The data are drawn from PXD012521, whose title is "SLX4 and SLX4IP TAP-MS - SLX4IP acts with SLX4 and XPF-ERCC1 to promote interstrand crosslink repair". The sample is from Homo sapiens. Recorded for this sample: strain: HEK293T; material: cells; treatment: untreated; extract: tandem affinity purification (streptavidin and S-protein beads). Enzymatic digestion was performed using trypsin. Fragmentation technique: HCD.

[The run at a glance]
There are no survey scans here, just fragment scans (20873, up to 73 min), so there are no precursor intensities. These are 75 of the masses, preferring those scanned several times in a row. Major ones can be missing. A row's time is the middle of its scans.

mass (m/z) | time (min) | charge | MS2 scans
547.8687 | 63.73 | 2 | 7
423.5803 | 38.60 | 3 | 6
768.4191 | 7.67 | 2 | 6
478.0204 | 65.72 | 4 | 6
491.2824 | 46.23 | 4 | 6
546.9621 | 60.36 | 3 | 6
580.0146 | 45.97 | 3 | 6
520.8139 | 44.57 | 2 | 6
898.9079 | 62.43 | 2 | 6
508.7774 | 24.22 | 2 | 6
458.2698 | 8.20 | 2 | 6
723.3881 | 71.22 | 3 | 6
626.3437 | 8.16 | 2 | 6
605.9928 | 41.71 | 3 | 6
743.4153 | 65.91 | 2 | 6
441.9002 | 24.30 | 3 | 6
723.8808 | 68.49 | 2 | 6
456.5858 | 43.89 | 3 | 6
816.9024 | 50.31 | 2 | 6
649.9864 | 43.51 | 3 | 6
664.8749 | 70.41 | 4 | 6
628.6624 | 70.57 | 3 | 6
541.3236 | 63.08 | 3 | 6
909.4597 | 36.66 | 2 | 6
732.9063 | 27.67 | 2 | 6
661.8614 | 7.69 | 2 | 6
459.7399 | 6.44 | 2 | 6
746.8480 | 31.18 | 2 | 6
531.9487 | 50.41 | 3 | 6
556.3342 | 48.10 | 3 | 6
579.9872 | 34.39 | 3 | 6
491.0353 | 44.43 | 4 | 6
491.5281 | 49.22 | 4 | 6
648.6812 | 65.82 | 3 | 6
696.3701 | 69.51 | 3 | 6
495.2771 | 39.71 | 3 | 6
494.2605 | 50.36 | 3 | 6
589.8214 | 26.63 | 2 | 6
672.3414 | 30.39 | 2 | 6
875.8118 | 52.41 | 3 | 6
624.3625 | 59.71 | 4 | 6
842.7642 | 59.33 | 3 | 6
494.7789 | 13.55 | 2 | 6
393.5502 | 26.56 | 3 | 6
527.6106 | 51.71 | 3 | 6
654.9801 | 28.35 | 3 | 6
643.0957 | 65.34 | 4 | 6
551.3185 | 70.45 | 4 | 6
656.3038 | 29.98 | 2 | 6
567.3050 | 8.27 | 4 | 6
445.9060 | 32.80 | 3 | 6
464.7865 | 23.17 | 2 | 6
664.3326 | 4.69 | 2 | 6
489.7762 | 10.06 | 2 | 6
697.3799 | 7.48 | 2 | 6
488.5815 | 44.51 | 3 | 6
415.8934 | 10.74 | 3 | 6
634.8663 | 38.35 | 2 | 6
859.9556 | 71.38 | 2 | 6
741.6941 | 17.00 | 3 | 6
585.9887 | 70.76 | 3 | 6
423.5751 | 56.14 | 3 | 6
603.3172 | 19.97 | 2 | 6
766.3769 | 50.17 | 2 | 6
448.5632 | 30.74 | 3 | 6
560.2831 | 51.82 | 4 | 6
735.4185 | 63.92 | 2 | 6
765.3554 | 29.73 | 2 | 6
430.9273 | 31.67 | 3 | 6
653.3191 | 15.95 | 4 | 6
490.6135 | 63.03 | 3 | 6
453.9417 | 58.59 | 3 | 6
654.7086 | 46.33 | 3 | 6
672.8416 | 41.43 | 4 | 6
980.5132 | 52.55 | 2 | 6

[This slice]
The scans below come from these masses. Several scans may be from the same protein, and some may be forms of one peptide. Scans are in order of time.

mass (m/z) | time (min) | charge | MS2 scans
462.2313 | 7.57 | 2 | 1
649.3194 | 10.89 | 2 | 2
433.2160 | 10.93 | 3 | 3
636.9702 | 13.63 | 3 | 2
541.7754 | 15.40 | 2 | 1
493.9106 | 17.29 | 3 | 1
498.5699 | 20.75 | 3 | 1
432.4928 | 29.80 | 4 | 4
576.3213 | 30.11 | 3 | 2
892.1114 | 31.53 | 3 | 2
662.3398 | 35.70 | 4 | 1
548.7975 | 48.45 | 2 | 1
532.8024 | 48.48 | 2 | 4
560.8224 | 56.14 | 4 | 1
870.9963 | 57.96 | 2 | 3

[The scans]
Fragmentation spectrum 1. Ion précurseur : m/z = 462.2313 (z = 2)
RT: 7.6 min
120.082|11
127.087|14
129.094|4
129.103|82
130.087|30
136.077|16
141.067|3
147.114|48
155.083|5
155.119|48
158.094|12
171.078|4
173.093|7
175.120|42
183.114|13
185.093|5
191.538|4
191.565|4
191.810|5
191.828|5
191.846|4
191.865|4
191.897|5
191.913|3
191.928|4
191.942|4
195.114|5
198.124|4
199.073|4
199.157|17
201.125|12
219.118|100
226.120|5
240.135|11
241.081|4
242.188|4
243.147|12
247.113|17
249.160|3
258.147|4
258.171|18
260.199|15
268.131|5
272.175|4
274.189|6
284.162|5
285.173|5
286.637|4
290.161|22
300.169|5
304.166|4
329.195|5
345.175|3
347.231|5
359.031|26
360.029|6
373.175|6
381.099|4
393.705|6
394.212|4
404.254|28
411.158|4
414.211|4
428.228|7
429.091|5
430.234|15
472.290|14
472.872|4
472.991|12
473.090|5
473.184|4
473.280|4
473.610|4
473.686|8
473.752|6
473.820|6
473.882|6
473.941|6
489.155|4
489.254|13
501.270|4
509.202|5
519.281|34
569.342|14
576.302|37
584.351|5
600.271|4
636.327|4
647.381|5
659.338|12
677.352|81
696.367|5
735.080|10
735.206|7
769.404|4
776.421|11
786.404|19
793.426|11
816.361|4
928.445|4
Ranked matches:
  M[Oxidation]VTGN[Deamidated]GSLK (very strong, 99%)
Assignments: {"129.103": "y1-H2O", "130.087": "y1-NH3", "147.114": "y1", "183.114": "b2-CH4SO", "219.118": "a2", "240.135": "internal VTG-H2O", "242.188": "y2-H2O", "247.113": "b2", "258.147": "internal VTG", "260.199": "y2", "284.162": "b3-CH4SO", "347.231": "y3", "373.175": "internal VTGN[Deamidated]", "404.254": "y4", "430.234": "precursor-CH4SO 2+", "501.270": "y5-H2O", "519.281": "y5", "576.302": "y6", "600.271": "b7-CH4SO", "659.338": "y7-H2O", "677.352": "y7", "776.421": "y8"}

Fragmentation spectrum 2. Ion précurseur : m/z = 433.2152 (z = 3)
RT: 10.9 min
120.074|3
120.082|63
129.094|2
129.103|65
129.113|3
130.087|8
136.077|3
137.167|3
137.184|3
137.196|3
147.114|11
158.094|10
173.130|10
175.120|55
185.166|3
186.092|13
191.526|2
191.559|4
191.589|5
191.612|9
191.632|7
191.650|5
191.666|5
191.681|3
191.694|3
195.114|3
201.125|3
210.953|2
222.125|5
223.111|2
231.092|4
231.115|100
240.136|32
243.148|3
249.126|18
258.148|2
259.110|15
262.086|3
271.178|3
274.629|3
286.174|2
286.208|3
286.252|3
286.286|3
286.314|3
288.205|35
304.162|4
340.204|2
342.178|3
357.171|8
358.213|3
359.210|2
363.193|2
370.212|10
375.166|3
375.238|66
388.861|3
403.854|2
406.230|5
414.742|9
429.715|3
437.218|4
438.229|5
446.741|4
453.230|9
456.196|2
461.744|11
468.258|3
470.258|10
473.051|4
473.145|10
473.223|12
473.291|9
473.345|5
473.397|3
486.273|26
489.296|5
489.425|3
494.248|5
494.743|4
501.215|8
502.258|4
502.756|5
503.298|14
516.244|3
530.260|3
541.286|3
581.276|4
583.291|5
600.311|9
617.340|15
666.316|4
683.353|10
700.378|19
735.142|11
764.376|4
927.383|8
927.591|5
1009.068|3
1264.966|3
Ranked matches:
  EFEKM[Oxidation]NQSLR (very strong, 99%)
Assignments: {"120.082": "immonium F", "129.113": "immonium R", "158.094": "y1-NH3", "175.120": "y1", "243.148": "y4-H2O 2+", "249.126": "a2", "259.110": "b2-H2O", "271.178": "y2-NH3", "288.205": "y2", "358.213": "y3-NH3", "375.238": "y3", "414.742": "y7-CH4SO 2+", "438.229": "y7-NH3 2+", "446.741": "y7 2+", "486.273": "y4-NH3", "502.258": "y8-H2O 2+", "502.756": "y8-H2O 2+ isotope", "503.298": "y4", "516.244": "b4-H2O", "600.311": "y5-NH3", "617.340": "y5", "700.378": "y6-CH4SO", "764.376": "y6"}

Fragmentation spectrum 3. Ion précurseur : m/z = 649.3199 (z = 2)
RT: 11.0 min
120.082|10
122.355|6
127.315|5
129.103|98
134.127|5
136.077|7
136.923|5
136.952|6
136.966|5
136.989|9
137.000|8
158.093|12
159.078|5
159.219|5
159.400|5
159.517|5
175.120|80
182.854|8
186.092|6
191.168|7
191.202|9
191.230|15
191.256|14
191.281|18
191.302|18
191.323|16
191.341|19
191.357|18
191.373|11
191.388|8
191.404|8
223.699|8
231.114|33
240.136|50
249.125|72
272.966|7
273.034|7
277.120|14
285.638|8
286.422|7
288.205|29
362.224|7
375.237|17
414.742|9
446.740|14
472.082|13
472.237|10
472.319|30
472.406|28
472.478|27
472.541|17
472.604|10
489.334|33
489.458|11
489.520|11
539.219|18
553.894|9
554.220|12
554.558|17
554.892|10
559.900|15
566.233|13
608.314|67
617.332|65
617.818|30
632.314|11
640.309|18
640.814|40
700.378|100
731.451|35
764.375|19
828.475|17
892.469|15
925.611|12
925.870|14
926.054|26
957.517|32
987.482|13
Same neutral mass as scan 2, at another charge and at about the same time. Recurring here: scan 2's y1, y2, y3, y6 and y7 2+.
Ranked matches:
  EFEKM[Oxidation]NQSLR (very strong, 99%)
Assignments: {"120.082": "immonium F", "158.093": "y1-NH3", "175.120": "y1", "249.125": "a2", "277.120": "b2", "288.205": "y2", "375.237": "y3", "414.742": "y7-CH4SO 2+", "446.740": "y7 2+", "640.309": "precursor-H2O 2+", "700.378": "y6-CH4SO", "764.375": "y6", "828.475": "y7-CH4SO", "892.469": "y7", "957.517": "y8-CH4SO"}

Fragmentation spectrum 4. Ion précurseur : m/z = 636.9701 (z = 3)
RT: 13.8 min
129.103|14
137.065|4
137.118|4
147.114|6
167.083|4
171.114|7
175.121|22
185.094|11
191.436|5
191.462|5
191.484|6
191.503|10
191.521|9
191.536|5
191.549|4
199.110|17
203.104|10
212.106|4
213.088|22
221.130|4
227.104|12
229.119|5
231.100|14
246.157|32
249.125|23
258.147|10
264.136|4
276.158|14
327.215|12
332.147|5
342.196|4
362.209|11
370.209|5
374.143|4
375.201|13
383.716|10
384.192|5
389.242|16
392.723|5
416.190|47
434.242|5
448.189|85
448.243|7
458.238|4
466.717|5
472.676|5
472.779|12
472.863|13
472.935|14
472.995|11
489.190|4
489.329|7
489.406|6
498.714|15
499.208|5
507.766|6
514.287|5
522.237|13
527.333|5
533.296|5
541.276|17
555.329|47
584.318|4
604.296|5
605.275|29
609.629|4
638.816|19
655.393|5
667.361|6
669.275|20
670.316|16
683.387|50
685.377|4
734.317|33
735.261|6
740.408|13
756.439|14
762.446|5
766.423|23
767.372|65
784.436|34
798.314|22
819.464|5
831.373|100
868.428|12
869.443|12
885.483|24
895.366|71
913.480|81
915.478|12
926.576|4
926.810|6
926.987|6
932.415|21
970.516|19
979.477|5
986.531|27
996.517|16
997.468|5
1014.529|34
Ranked matches:
  VARVEQTETPEM[Oxidation]M[Oxidation]EAR (very strong, 99%)
Assignments: {"171.114": "b2", "175.121": "y1", "199.110": "internal TP", "203.104": "internal TE-CO", "213.088": "internal TE-H2O", "227.104": "internal PE", "229.119": "internal VE", "231.100": "internal TE", "246.157": "y2", "327.215": "b3", "332.147": "internal TET", "342.196": "b6 2+", "374.143": "internal PEM[Oxidation]", "375.201": "y3", "383.716": "b7-H2O 2+", "392.723": "b7 2+", "416.190": "y7-CH4SO 2+", "448.189": "y7 2+", "448.243": "b8-H2O 2+", "458.238": "y4-CH4SO", "466.717": "y8-CH4SO 2+", "498.714": "y8 2+", "507.766": "b9 2+", "522.237": "y4", "527.333": "a5", "555.329": "b5", "605.275": "y5-CH4SO", "655.393": "a6", "669.275": "y5", "683.387": "b6", "734.317": "y6-CH4SO", "756.439": "a7", "766.423": "b7-H2O", "784.436": "b7", "798.314": "y6", "831.373": "y7-CH4SO", "885.483": "a8", "895.366": "y7", "913.480": "b8", "932.415": "y8-CH4SO", "986.531": "a9", "996.517": "b9-H2O", "1014.529": "b9"}

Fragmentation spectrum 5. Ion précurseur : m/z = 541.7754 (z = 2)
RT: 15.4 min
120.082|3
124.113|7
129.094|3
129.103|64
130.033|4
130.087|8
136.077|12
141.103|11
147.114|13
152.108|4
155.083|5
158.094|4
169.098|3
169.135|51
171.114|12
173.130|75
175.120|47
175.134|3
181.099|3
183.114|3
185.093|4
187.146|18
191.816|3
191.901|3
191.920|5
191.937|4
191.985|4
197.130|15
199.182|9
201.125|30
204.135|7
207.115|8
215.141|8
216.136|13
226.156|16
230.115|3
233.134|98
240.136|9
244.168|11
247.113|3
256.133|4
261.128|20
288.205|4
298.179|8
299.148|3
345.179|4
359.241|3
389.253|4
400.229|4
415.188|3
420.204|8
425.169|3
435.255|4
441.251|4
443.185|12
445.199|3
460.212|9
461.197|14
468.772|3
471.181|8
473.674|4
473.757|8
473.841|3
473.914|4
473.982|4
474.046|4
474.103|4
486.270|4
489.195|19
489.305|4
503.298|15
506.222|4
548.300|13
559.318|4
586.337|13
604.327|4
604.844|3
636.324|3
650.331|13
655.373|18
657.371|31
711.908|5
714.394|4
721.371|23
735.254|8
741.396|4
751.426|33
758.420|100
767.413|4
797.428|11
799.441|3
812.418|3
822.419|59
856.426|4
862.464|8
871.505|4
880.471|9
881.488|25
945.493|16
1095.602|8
Ranked matches:
  M[Oxidation]ITAM[Oxidation]NTIR (very strong, 99%)
Assignments: {"158.094": "y1-NH3", "175.120": "y1", "197.130": "b2-CH4SO", "233.134": "a2", "261.128": "b2", "288.205": "y2", "298.179": "b3-CH4SO", "389.253": "y3", "486.270": "y4-NH3", "503.298": "y4", "586.337": "y5-CH4SO", "650.331": "y5", "657.371": "y6-CH4SO", "721.371": "y6", "758.420": "y7-CH4SO", "822.419": "y7", "871.505": "y8-CH4SO"}

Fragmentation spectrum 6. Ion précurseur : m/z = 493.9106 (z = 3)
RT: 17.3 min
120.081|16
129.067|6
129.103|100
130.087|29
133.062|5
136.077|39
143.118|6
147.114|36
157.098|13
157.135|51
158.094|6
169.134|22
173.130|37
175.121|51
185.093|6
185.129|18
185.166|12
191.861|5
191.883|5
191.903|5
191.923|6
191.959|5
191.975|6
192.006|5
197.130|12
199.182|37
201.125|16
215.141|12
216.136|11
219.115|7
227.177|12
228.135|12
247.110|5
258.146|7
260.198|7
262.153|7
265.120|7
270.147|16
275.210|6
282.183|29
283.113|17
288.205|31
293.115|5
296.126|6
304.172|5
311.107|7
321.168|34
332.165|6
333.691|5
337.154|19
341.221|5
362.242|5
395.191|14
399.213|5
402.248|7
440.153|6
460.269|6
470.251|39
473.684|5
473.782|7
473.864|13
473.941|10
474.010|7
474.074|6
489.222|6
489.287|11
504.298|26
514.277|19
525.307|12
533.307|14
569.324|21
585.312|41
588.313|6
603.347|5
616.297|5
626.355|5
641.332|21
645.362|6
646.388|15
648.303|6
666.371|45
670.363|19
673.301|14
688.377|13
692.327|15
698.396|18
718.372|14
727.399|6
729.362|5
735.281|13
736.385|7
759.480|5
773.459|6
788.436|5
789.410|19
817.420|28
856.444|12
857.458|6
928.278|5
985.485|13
Ranked matches:
  AIM[Oxidation]YEETTYSKK (very strong, 99%)
Assignments: {"129.103": "y1-H2O", "130.087": "y1-NH3", "136.077": "immonium Y", "147.114": "y1", "157.135": "a2", "185.129": "b2", "275.210": "y2", "304.172": "a3", "332.165": "b3", "362.242": "y3", "525.307": "y4", "616.297": "y10-CH4SO 2+", "626.355": "y5", "648.303": "y10 2+", "727.399": "y6", "856.444": "y7", "985.485": "y8"}

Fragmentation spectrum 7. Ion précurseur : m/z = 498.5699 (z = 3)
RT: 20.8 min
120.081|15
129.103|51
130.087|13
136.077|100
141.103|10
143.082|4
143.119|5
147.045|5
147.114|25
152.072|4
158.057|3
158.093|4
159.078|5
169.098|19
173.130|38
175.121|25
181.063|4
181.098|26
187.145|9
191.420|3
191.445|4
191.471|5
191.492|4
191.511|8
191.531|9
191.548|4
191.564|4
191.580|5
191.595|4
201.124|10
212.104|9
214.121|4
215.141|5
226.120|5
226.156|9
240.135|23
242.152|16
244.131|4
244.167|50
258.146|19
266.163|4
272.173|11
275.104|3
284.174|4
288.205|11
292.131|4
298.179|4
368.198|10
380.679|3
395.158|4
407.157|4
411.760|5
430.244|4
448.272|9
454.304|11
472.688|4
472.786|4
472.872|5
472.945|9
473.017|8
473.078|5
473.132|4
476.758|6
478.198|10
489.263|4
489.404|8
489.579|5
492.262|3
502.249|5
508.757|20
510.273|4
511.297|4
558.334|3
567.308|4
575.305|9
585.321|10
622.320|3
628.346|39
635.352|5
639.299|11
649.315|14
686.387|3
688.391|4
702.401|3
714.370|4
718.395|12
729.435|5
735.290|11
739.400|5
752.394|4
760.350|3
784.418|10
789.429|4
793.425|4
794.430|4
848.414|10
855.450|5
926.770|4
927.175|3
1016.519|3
Ranked matches:
  YQDAPAAQFM[Oxidation]AHK (very strong, 99%)
Assignments: {"120.081": "immonium F", "129.103": "y1-H2O", "130.087": "y1-NH3", "136.077": "immonium Y", "147.114": "y1", "240.135": "internal APA", "266.163": "y2-H2O", "275.104": "b2-NH3", "284.174": "y2", "292.131": "b2", "368.198": "internal PAAQ", "380.679": "y6-NH3 2+", "407.157": "b3", "476.758": "y9-CH4SO 2+", "478.198": "b4", "502.249": "y4", "508.757": "y9 2+", "585.321": "y5-CH4SO", "649.315": "y5", "760.350": "y6-NH3", "784.418": "y7-CH4SO", "848.414": "y7", "855.450": "y8-CH4SO"}

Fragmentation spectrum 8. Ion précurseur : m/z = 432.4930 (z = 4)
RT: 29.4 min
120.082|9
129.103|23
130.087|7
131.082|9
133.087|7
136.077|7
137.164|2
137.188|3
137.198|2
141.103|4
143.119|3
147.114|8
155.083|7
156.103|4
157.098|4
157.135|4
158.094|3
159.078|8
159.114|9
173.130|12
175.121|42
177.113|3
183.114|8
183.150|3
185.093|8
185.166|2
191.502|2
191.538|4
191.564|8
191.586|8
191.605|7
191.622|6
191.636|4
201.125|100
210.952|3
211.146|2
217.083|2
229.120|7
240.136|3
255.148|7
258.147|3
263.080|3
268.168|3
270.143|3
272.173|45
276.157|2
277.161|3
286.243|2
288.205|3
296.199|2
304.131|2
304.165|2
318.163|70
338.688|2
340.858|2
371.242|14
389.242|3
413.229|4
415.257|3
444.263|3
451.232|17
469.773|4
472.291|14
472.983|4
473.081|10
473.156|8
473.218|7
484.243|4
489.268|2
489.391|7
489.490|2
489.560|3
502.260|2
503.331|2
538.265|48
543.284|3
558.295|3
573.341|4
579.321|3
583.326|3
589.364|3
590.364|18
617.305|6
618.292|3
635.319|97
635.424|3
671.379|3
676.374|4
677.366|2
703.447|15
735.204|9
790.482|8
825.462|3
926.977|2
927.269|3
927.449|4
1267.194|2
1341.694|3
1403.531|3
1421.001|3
Ranked matches:
  KGEKDIPGLTDTTVPR (very strong, 98%)
Assignments: {"158.094": "y1-NH3", "175.121": "y1", "255.148": "y2-NH3", "272.173": "y2", "371.242": "y3", "413.229": "b8 2+", "469.773": "b9 2+", "472.291": "y4", "558.295": "b5", "573.341": "y5", "671.379": "b6", "825.462": "b8"}

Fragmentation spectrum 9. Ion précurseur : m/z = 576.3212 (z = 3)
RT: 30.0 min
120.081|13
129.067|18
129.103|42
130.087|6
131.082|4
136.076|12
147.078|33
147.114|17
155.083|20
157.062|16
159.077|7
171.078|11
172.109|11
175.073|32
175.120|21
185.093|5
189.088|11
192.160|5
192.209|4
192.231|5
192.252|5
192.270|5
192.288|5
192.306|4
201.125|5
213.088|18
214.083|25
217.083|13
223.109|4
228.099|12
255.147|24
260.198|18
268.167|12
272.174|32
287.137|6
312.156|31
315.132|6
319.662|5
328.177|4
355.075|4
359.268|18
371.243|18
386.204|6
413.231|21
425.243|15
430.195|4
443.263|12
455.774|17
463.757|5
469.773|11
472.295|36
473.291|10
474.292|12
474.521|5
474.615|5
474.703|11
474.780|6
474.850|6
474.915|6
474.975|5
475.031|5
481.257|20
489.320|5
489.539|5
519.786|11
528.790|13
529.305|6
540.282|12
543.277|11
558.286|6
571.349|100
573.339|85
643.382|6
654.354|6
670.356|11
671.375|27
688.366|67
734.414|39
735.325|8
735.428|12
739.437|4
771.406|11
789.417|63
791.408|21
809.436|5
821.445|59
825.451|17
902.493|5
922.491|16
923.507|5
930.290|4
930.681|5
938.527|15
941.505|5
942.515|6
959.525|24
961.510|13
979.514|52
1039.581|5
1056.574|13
The same neutral mass as scan 8, in a different charge state. Recurring here: scan 8's b8, b8 2+, b9 2+, y1, y2, y3, y4 and y5.
Ranked matches:
  KGEKDIPGLTDTTVPR (very strong, 99%)
Assignments: {"175.120": "y1", "255.147": "y2-NH3", "268.167": "internal IPG", "272.174": "y2", "371.243": "y3", "386.204": "y7-H2O 2+", "413.231": "b8 2+", "430.195": "internal GEKD", "443.263": "b4", "469.773": "b9 2+", "472.295": "y4", "519.786": "y10-H2O 2+", "528.790": "y10 2+", "540.282": "b5-H2O", "558.286": "b5", "573.339": "y5", "643.382": "a6", "654.354": "b6-NH3", "670.356": "y6-H2O", "671.375": "b6", "688.366": "y6", "771.406": "y14 2+", "789.417": "y7", "791.408": "y15-NH3 2+", "825.451": "b8", "902.493": "y8", "938.527": "b9", "941.505": "y9-H2O", "942.515": "y9-H2O isotope", "959.525": "y9", "1039.581": "b10", "1056.574": "y10"}

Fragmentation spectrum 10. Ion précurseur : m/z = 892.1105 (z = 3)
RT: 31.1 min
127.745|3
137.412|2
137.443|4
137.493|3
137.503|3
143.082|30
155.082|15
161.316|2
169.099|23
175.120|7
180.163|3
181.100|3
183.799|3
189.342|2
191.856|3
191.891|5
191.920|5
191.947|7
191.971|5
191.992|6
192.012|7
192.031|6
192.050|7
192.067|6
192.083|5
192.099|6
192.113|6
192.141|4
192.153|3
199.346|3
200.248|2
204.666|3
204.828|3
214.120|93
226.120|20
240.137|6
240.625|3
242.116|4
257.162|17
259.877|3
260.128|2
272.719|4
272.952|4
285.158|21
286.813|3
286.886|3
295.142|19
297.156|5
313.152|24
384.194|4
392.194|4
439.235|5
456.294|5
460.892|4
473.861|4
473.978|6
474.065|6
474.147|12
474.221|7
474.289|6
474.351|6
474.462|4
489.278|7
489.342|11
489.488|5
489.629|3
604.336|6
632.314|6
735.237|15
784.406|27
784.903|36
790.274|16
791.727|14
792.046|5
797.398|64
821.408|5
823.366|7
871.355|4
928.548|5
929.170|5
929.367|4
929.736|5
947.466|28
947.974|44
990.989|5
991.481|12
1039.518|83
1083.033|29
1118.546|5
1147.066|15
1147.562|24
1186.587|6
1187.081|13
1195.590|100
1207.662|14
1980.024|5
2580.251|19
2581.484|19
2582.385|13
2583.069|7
Ranked matches:
  AAAAPGASPSPGGDAAW[Dioxidation]SEAGPGPRPLAR (weak, 40%)
Assignments: {"143.082": "b2", "155.082": "internal PG", "169.099": "internal AP", "175.120": "y1", "214.120": "b3", "226.120": "internal APG", "240.137": "internal AAP", "242.116": "internal SPG", "257.162": "a4", "285.158": "b4", "297.156": "internal AAPG", "313.152": "internal PGAS", "439.235": "b6", "456.294": "y4", "604.336": "y12 2+", "784.406": "y15 2+", "784.903": "y15 2+ isotope", "947.466": "y19 2+", "947.974": "y19 2+ isotope", "990.989": "y20 2+", "1039.518": "y21 2+", "1083.033": "y22 2+", "1118.546": "y23 2+", "1147.066": "y24 2+", "1147.562": "y24 2+ isotope", "1186.587": "y25-H2O 2+", "1187.081": "y25-NH3 2+", "1195.590": "y25 2+", "1207.662": "y12"}

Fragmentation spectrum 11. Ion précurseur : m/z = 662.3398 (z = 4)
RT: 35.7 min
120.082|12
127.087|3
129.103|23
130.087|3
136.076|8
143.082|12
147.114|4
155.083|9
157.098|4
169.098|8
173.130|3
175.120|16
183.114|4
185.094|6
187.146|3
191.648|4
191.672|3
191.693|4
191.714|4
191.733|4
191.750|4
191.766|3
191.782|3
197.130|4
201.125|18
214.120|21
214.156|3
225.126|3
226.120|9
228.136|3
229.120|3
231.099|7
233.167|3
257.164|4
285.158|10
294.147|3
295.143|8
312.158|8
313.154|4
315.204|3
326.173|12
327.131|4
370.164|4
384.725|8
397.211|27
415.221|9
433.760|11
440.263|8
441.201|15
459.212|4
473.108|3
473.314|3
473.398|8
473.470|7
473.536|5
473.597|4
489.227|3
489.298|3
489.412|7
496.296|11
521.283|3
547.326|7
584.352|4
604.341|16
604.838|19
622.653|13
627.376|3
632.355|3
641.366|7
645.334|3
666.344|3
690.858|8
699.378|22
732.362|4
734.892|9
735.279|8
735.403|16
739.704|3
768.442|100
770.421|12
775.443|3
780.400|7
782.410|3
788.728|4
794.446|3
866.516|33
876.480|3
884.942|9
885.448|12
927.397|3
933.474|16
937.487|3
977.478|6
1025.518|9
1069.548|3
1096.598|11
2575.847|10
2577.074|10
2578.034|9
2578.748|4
Ranked matches:
  AAAAPGASPSPGGDAAW[Trp->Kynurenin]SEAGPGPRPLAR (weak, 40%)
Assignments: {"143.082": "b2", "175.120": "y1", "214.120": "b3", "226.120": "internal APG", "257.164": "a4", "285.158": "b4", "313.154": "internal PGAS", "327.131": "internal PGGD", "496.296": "y10 2+", "604.341": "y12 2+", "604.838": "y12 2+ isotope", "622.653": "y19 3+", "690.858": "y13-NH3 2+", "699.378": "y13 2+", "734.892": "y14 2+", "884.942": "y18 2+", "885.448": "y18 2+ isotope", "933.474": "y19 2+", "1025.518": "y21 2+"}

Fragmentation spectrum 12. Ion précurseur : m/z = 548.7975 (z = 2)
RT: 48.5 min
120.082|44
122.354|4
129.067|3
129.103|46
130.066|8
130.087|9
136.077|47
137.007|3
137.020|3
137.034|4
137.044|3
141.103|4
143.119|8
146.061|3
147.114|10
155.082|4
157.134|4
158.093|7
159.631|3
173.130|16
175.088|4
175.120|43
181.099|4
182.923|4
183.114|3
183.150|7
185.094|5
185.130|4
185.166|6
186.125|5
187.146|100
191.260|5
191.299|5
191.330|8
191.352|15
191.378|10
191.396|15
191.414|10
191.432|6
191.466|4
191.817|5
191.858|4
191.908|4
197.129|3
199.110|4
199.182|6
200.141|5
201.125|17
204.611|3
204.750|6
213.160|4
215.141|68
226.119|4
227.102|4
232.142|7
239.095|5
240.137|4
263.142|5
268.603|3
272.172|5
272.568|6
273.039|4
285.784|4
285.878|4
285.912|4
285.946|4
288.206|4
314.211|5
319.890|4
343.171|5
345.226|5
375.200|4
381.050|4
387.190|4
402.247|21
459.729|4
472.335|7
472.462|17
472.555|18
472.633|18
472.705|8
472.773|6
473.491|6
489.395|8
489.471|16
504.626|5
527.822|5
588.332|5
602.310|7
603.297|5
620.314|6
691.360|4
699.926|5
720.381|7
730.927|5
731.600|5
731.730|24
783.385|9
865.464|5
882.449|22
Ranked matches:
  TIVYW[Dioxidation]GIGR (strong, 90%)
Assignments: {"136.077": "immonium Y", "158.093": "y1-NH3", "175.120": "y1", "187.146": "a2", "197.129": "b2-H2O", "215.141": "b2", "232.142": "y2", "314.211": "b3", "345.226": "y3", "402.247": "y4", "603.297": "y5-NH3", "620.314": "y5", "783.385": "y6", "882.449": "y7"}

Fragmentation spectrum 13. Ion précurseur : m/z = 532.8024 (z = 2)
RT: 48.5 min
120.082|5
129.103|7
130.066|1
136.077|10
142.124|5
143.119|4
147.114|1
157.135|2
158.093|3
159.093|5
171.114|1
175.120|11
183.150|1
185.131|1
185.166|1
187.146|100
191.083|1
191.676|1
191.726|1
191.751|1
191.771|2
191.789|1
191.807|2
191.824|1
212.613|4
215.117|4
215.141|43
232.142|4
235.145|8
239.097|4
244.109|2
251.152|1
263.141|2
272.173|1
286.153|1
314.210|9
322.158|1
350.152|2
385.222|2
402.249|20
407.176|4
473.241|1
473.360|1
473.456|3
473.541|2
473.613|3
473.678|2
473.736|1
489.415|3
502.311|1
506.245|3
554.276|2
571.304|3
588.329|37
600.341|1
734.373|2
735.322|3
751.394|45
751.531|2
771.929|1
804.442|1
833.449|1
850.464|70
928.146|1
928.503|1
Against scan 12, this peptide measures about 31.99 Da lighter. Recurring here: that scan's b2, b3, y1, y2 and y4. Moved by the same mass: that scan's y5 to 588.329, y6 to 751.394, y7 to 850.464.
Ranked matches:
  TIVYWGIGR (very strong, 99%)
Assignments: {"136.077": "immonium Y", "143.119": "internal GI-CO", "158.093": "y1-NH3", "159.093": "immonium W", "171.114": "internal GI", "175.120": "y1", "187.146": "a2", "215.117": "y2-NH3", "215.141": "b2", "232.142": "y2", "235.145": "internal VY-CO", "244.109": "internal WG", "263.141": "internal VY", "286.153": "y5-NH3 2+", "314.210": "b3", "322.158": "internal YW-CO", "350.152": "internal YW", "385.222": "y4-NH3", "402.249": "y4", "407.176": "internal YWG", "506.245": "internal VYWG", "571.304": "y5-NH3", "588.329": "y5", "734.373": "y6-NH3", "751.394": "y6", "850.464": "y7"}

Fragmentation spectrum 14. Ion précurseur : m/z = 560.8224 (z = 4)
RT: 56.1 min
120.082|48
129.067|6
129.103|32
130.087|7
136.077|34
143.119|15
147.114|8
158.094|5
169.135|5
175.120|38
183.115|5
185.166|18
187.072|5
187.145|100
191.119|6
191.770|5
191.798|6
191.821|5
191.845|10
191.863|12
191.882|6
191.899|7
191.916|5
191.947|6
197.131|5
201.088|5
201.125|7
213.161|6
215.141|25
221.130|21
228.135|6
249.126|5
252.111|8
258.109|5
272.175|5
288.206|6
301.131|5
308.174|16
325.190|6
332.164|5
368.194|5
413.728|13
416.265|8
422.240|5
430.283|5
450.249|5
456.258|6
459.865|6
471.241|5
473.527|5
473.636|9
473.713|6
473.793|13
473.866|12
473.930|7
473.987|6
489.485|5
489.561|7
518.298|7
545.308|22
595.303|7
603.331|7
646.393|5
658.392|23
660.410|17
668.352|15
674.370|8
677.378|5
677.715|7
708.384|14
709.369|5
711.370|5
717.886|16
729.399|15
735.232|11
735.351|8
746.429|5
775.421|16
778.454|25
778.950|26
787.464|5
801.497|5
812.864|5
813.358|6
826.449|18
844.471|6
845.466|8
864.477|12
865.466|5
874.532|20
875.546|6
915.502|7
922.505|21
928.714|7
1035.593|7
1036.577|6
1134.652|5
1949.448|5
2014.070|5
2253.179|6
Ranked matches:
  TLVAHYPPVQVLFEKGNLSK (strong, 90%)
Assignments: {"120.082": "immonium F", "129.103": "y1-H2O", "130.087": "y1-NH3", "136.077": "immonium Y", "147.114": "y1", "187.145": "a2", "197.131": "b2-H2O", "215.141": "b2", "308.174": "y8 3+", "325.190": "internal PVQ", "422.240": "internal PPVQ", "471.241": "internal VAHY", "518.298": "y5", "646.393": "y6", "778.454": "y14 2+", "778.950": "y14 2+ isotope", "922.505": "y8", "1035.593": "y9", "1134.652": "y10"}

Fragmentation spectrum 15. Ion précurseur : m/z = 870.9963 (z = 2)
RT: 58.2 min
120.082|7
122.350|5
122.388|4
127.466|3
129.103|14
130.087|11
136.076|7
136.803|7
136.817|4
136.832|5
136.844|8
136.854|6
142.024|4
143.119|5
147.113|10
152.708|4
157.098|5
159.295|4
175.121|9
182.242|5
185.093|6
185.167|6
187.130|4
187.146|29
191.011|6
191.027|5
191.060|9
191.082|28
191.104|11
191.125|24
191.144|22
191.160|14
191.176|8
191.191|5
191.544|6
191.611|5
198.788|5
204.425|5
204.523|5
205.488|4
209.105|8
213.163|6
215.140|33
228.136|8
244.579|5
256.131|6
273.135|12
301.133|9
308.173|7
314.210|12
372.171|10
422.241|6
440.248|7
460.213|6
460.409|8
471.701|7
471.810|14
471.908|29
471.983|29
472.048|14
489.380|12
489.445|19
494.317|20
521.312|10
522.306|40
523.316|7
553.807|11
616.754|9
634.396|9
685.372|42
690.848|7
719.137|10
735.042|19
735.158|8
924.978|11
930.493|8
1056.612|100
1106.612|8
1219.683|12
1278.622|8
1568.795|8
Ranked matches:
  TLVAHYPPVQVLFEK (very strong, 99%)
Assignments: {"120.082": "immonium F", "129.103": "y1-H2O", "130.087": "y1-NH3", "136.076": "immonium Y", "147.113": "y1", "187.146": "a2", "215.140": "b2", "308.173": "internal VAH", "314.210": "b3", "372.171": "internal AHY", "422.241": "internal PPVQ", "440.248": "b8 2+", "521.312": "internal PPVQV", "522.306": "b5", "553.807": "b10 2+", "634.396": "internal PPVQVL", "685.372": "b6", "1056.612": "y9", "1106.612": "b10", "1219.683": "y10"}

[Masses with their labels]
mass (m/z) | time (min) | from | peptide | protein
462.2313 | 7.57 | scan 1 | M[Oxidation]VTGN[Deamidated]GSLK | MSH6
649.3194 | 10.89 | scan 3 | EFEKM[Oxidation]NQSLR | MSH6
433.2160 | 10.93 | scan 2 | EFEKM[Oxidation]NQSLR | MSH6
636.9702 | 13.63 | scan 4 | VARVEQTETPEM[Oxidation]M[Oxidation]EAR | MSH6
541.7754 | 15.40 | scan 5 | M[Oxidation]ITAM[Oxidation]NTIR | KEAP1
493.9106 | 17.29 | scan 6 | AIM[Oxidation]YEETTYSKK | MSH6
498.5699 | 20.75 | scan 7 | YQDAPAAQFM[Oxidation]AHK | KEAP1
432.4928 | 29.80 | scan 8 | KGEKDIPGLTDTTVPR | RPS6
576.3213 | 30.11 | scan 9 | KGEKDIPGLTDTTVPR | RPS6
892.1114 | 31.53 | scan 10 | AAAAPGASPSPGGDAAW[Dioxidation]SEAGPGPRPLAR (only a guess) | MSH6, if the peptide is right
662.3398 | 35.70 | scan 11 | AAAAPGASPSPGGDAAW[Trp->Kynurenin]SEAGPGPRPLAR (only a guess) | MSH6, if the peptide is right
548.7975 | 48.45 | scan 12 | TIVYW[Dioxidation]GIGR | MSH6
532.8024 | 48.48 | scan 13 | TIVYWGIGR | MSH6
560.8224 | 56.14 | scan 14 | TLVAHYPPVQVLFEKGNLSK | MSH6
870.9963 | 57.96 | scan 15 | TLVAHYPPVQVLFEK | MSH6

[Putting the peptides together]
- Scans 1, 2, 3, 4, 6, 12, 13, 14 and 15: 7 peptides of DNA mismatch repair protein Msh6 (MSH6, P52701). These scans cover residues 303-311, 480-495, 584-603, 842-853, 966-974 and 1322-1331 of its 1360 residues. Scans 10 and 11 may belong here too.
- Scans 5 and 7: 2 peptides of Kelch-like ECH-associated protein 1 (KEAP1, Q14145). These scans cover residues 85-97 and 499-507 of its 624 residues.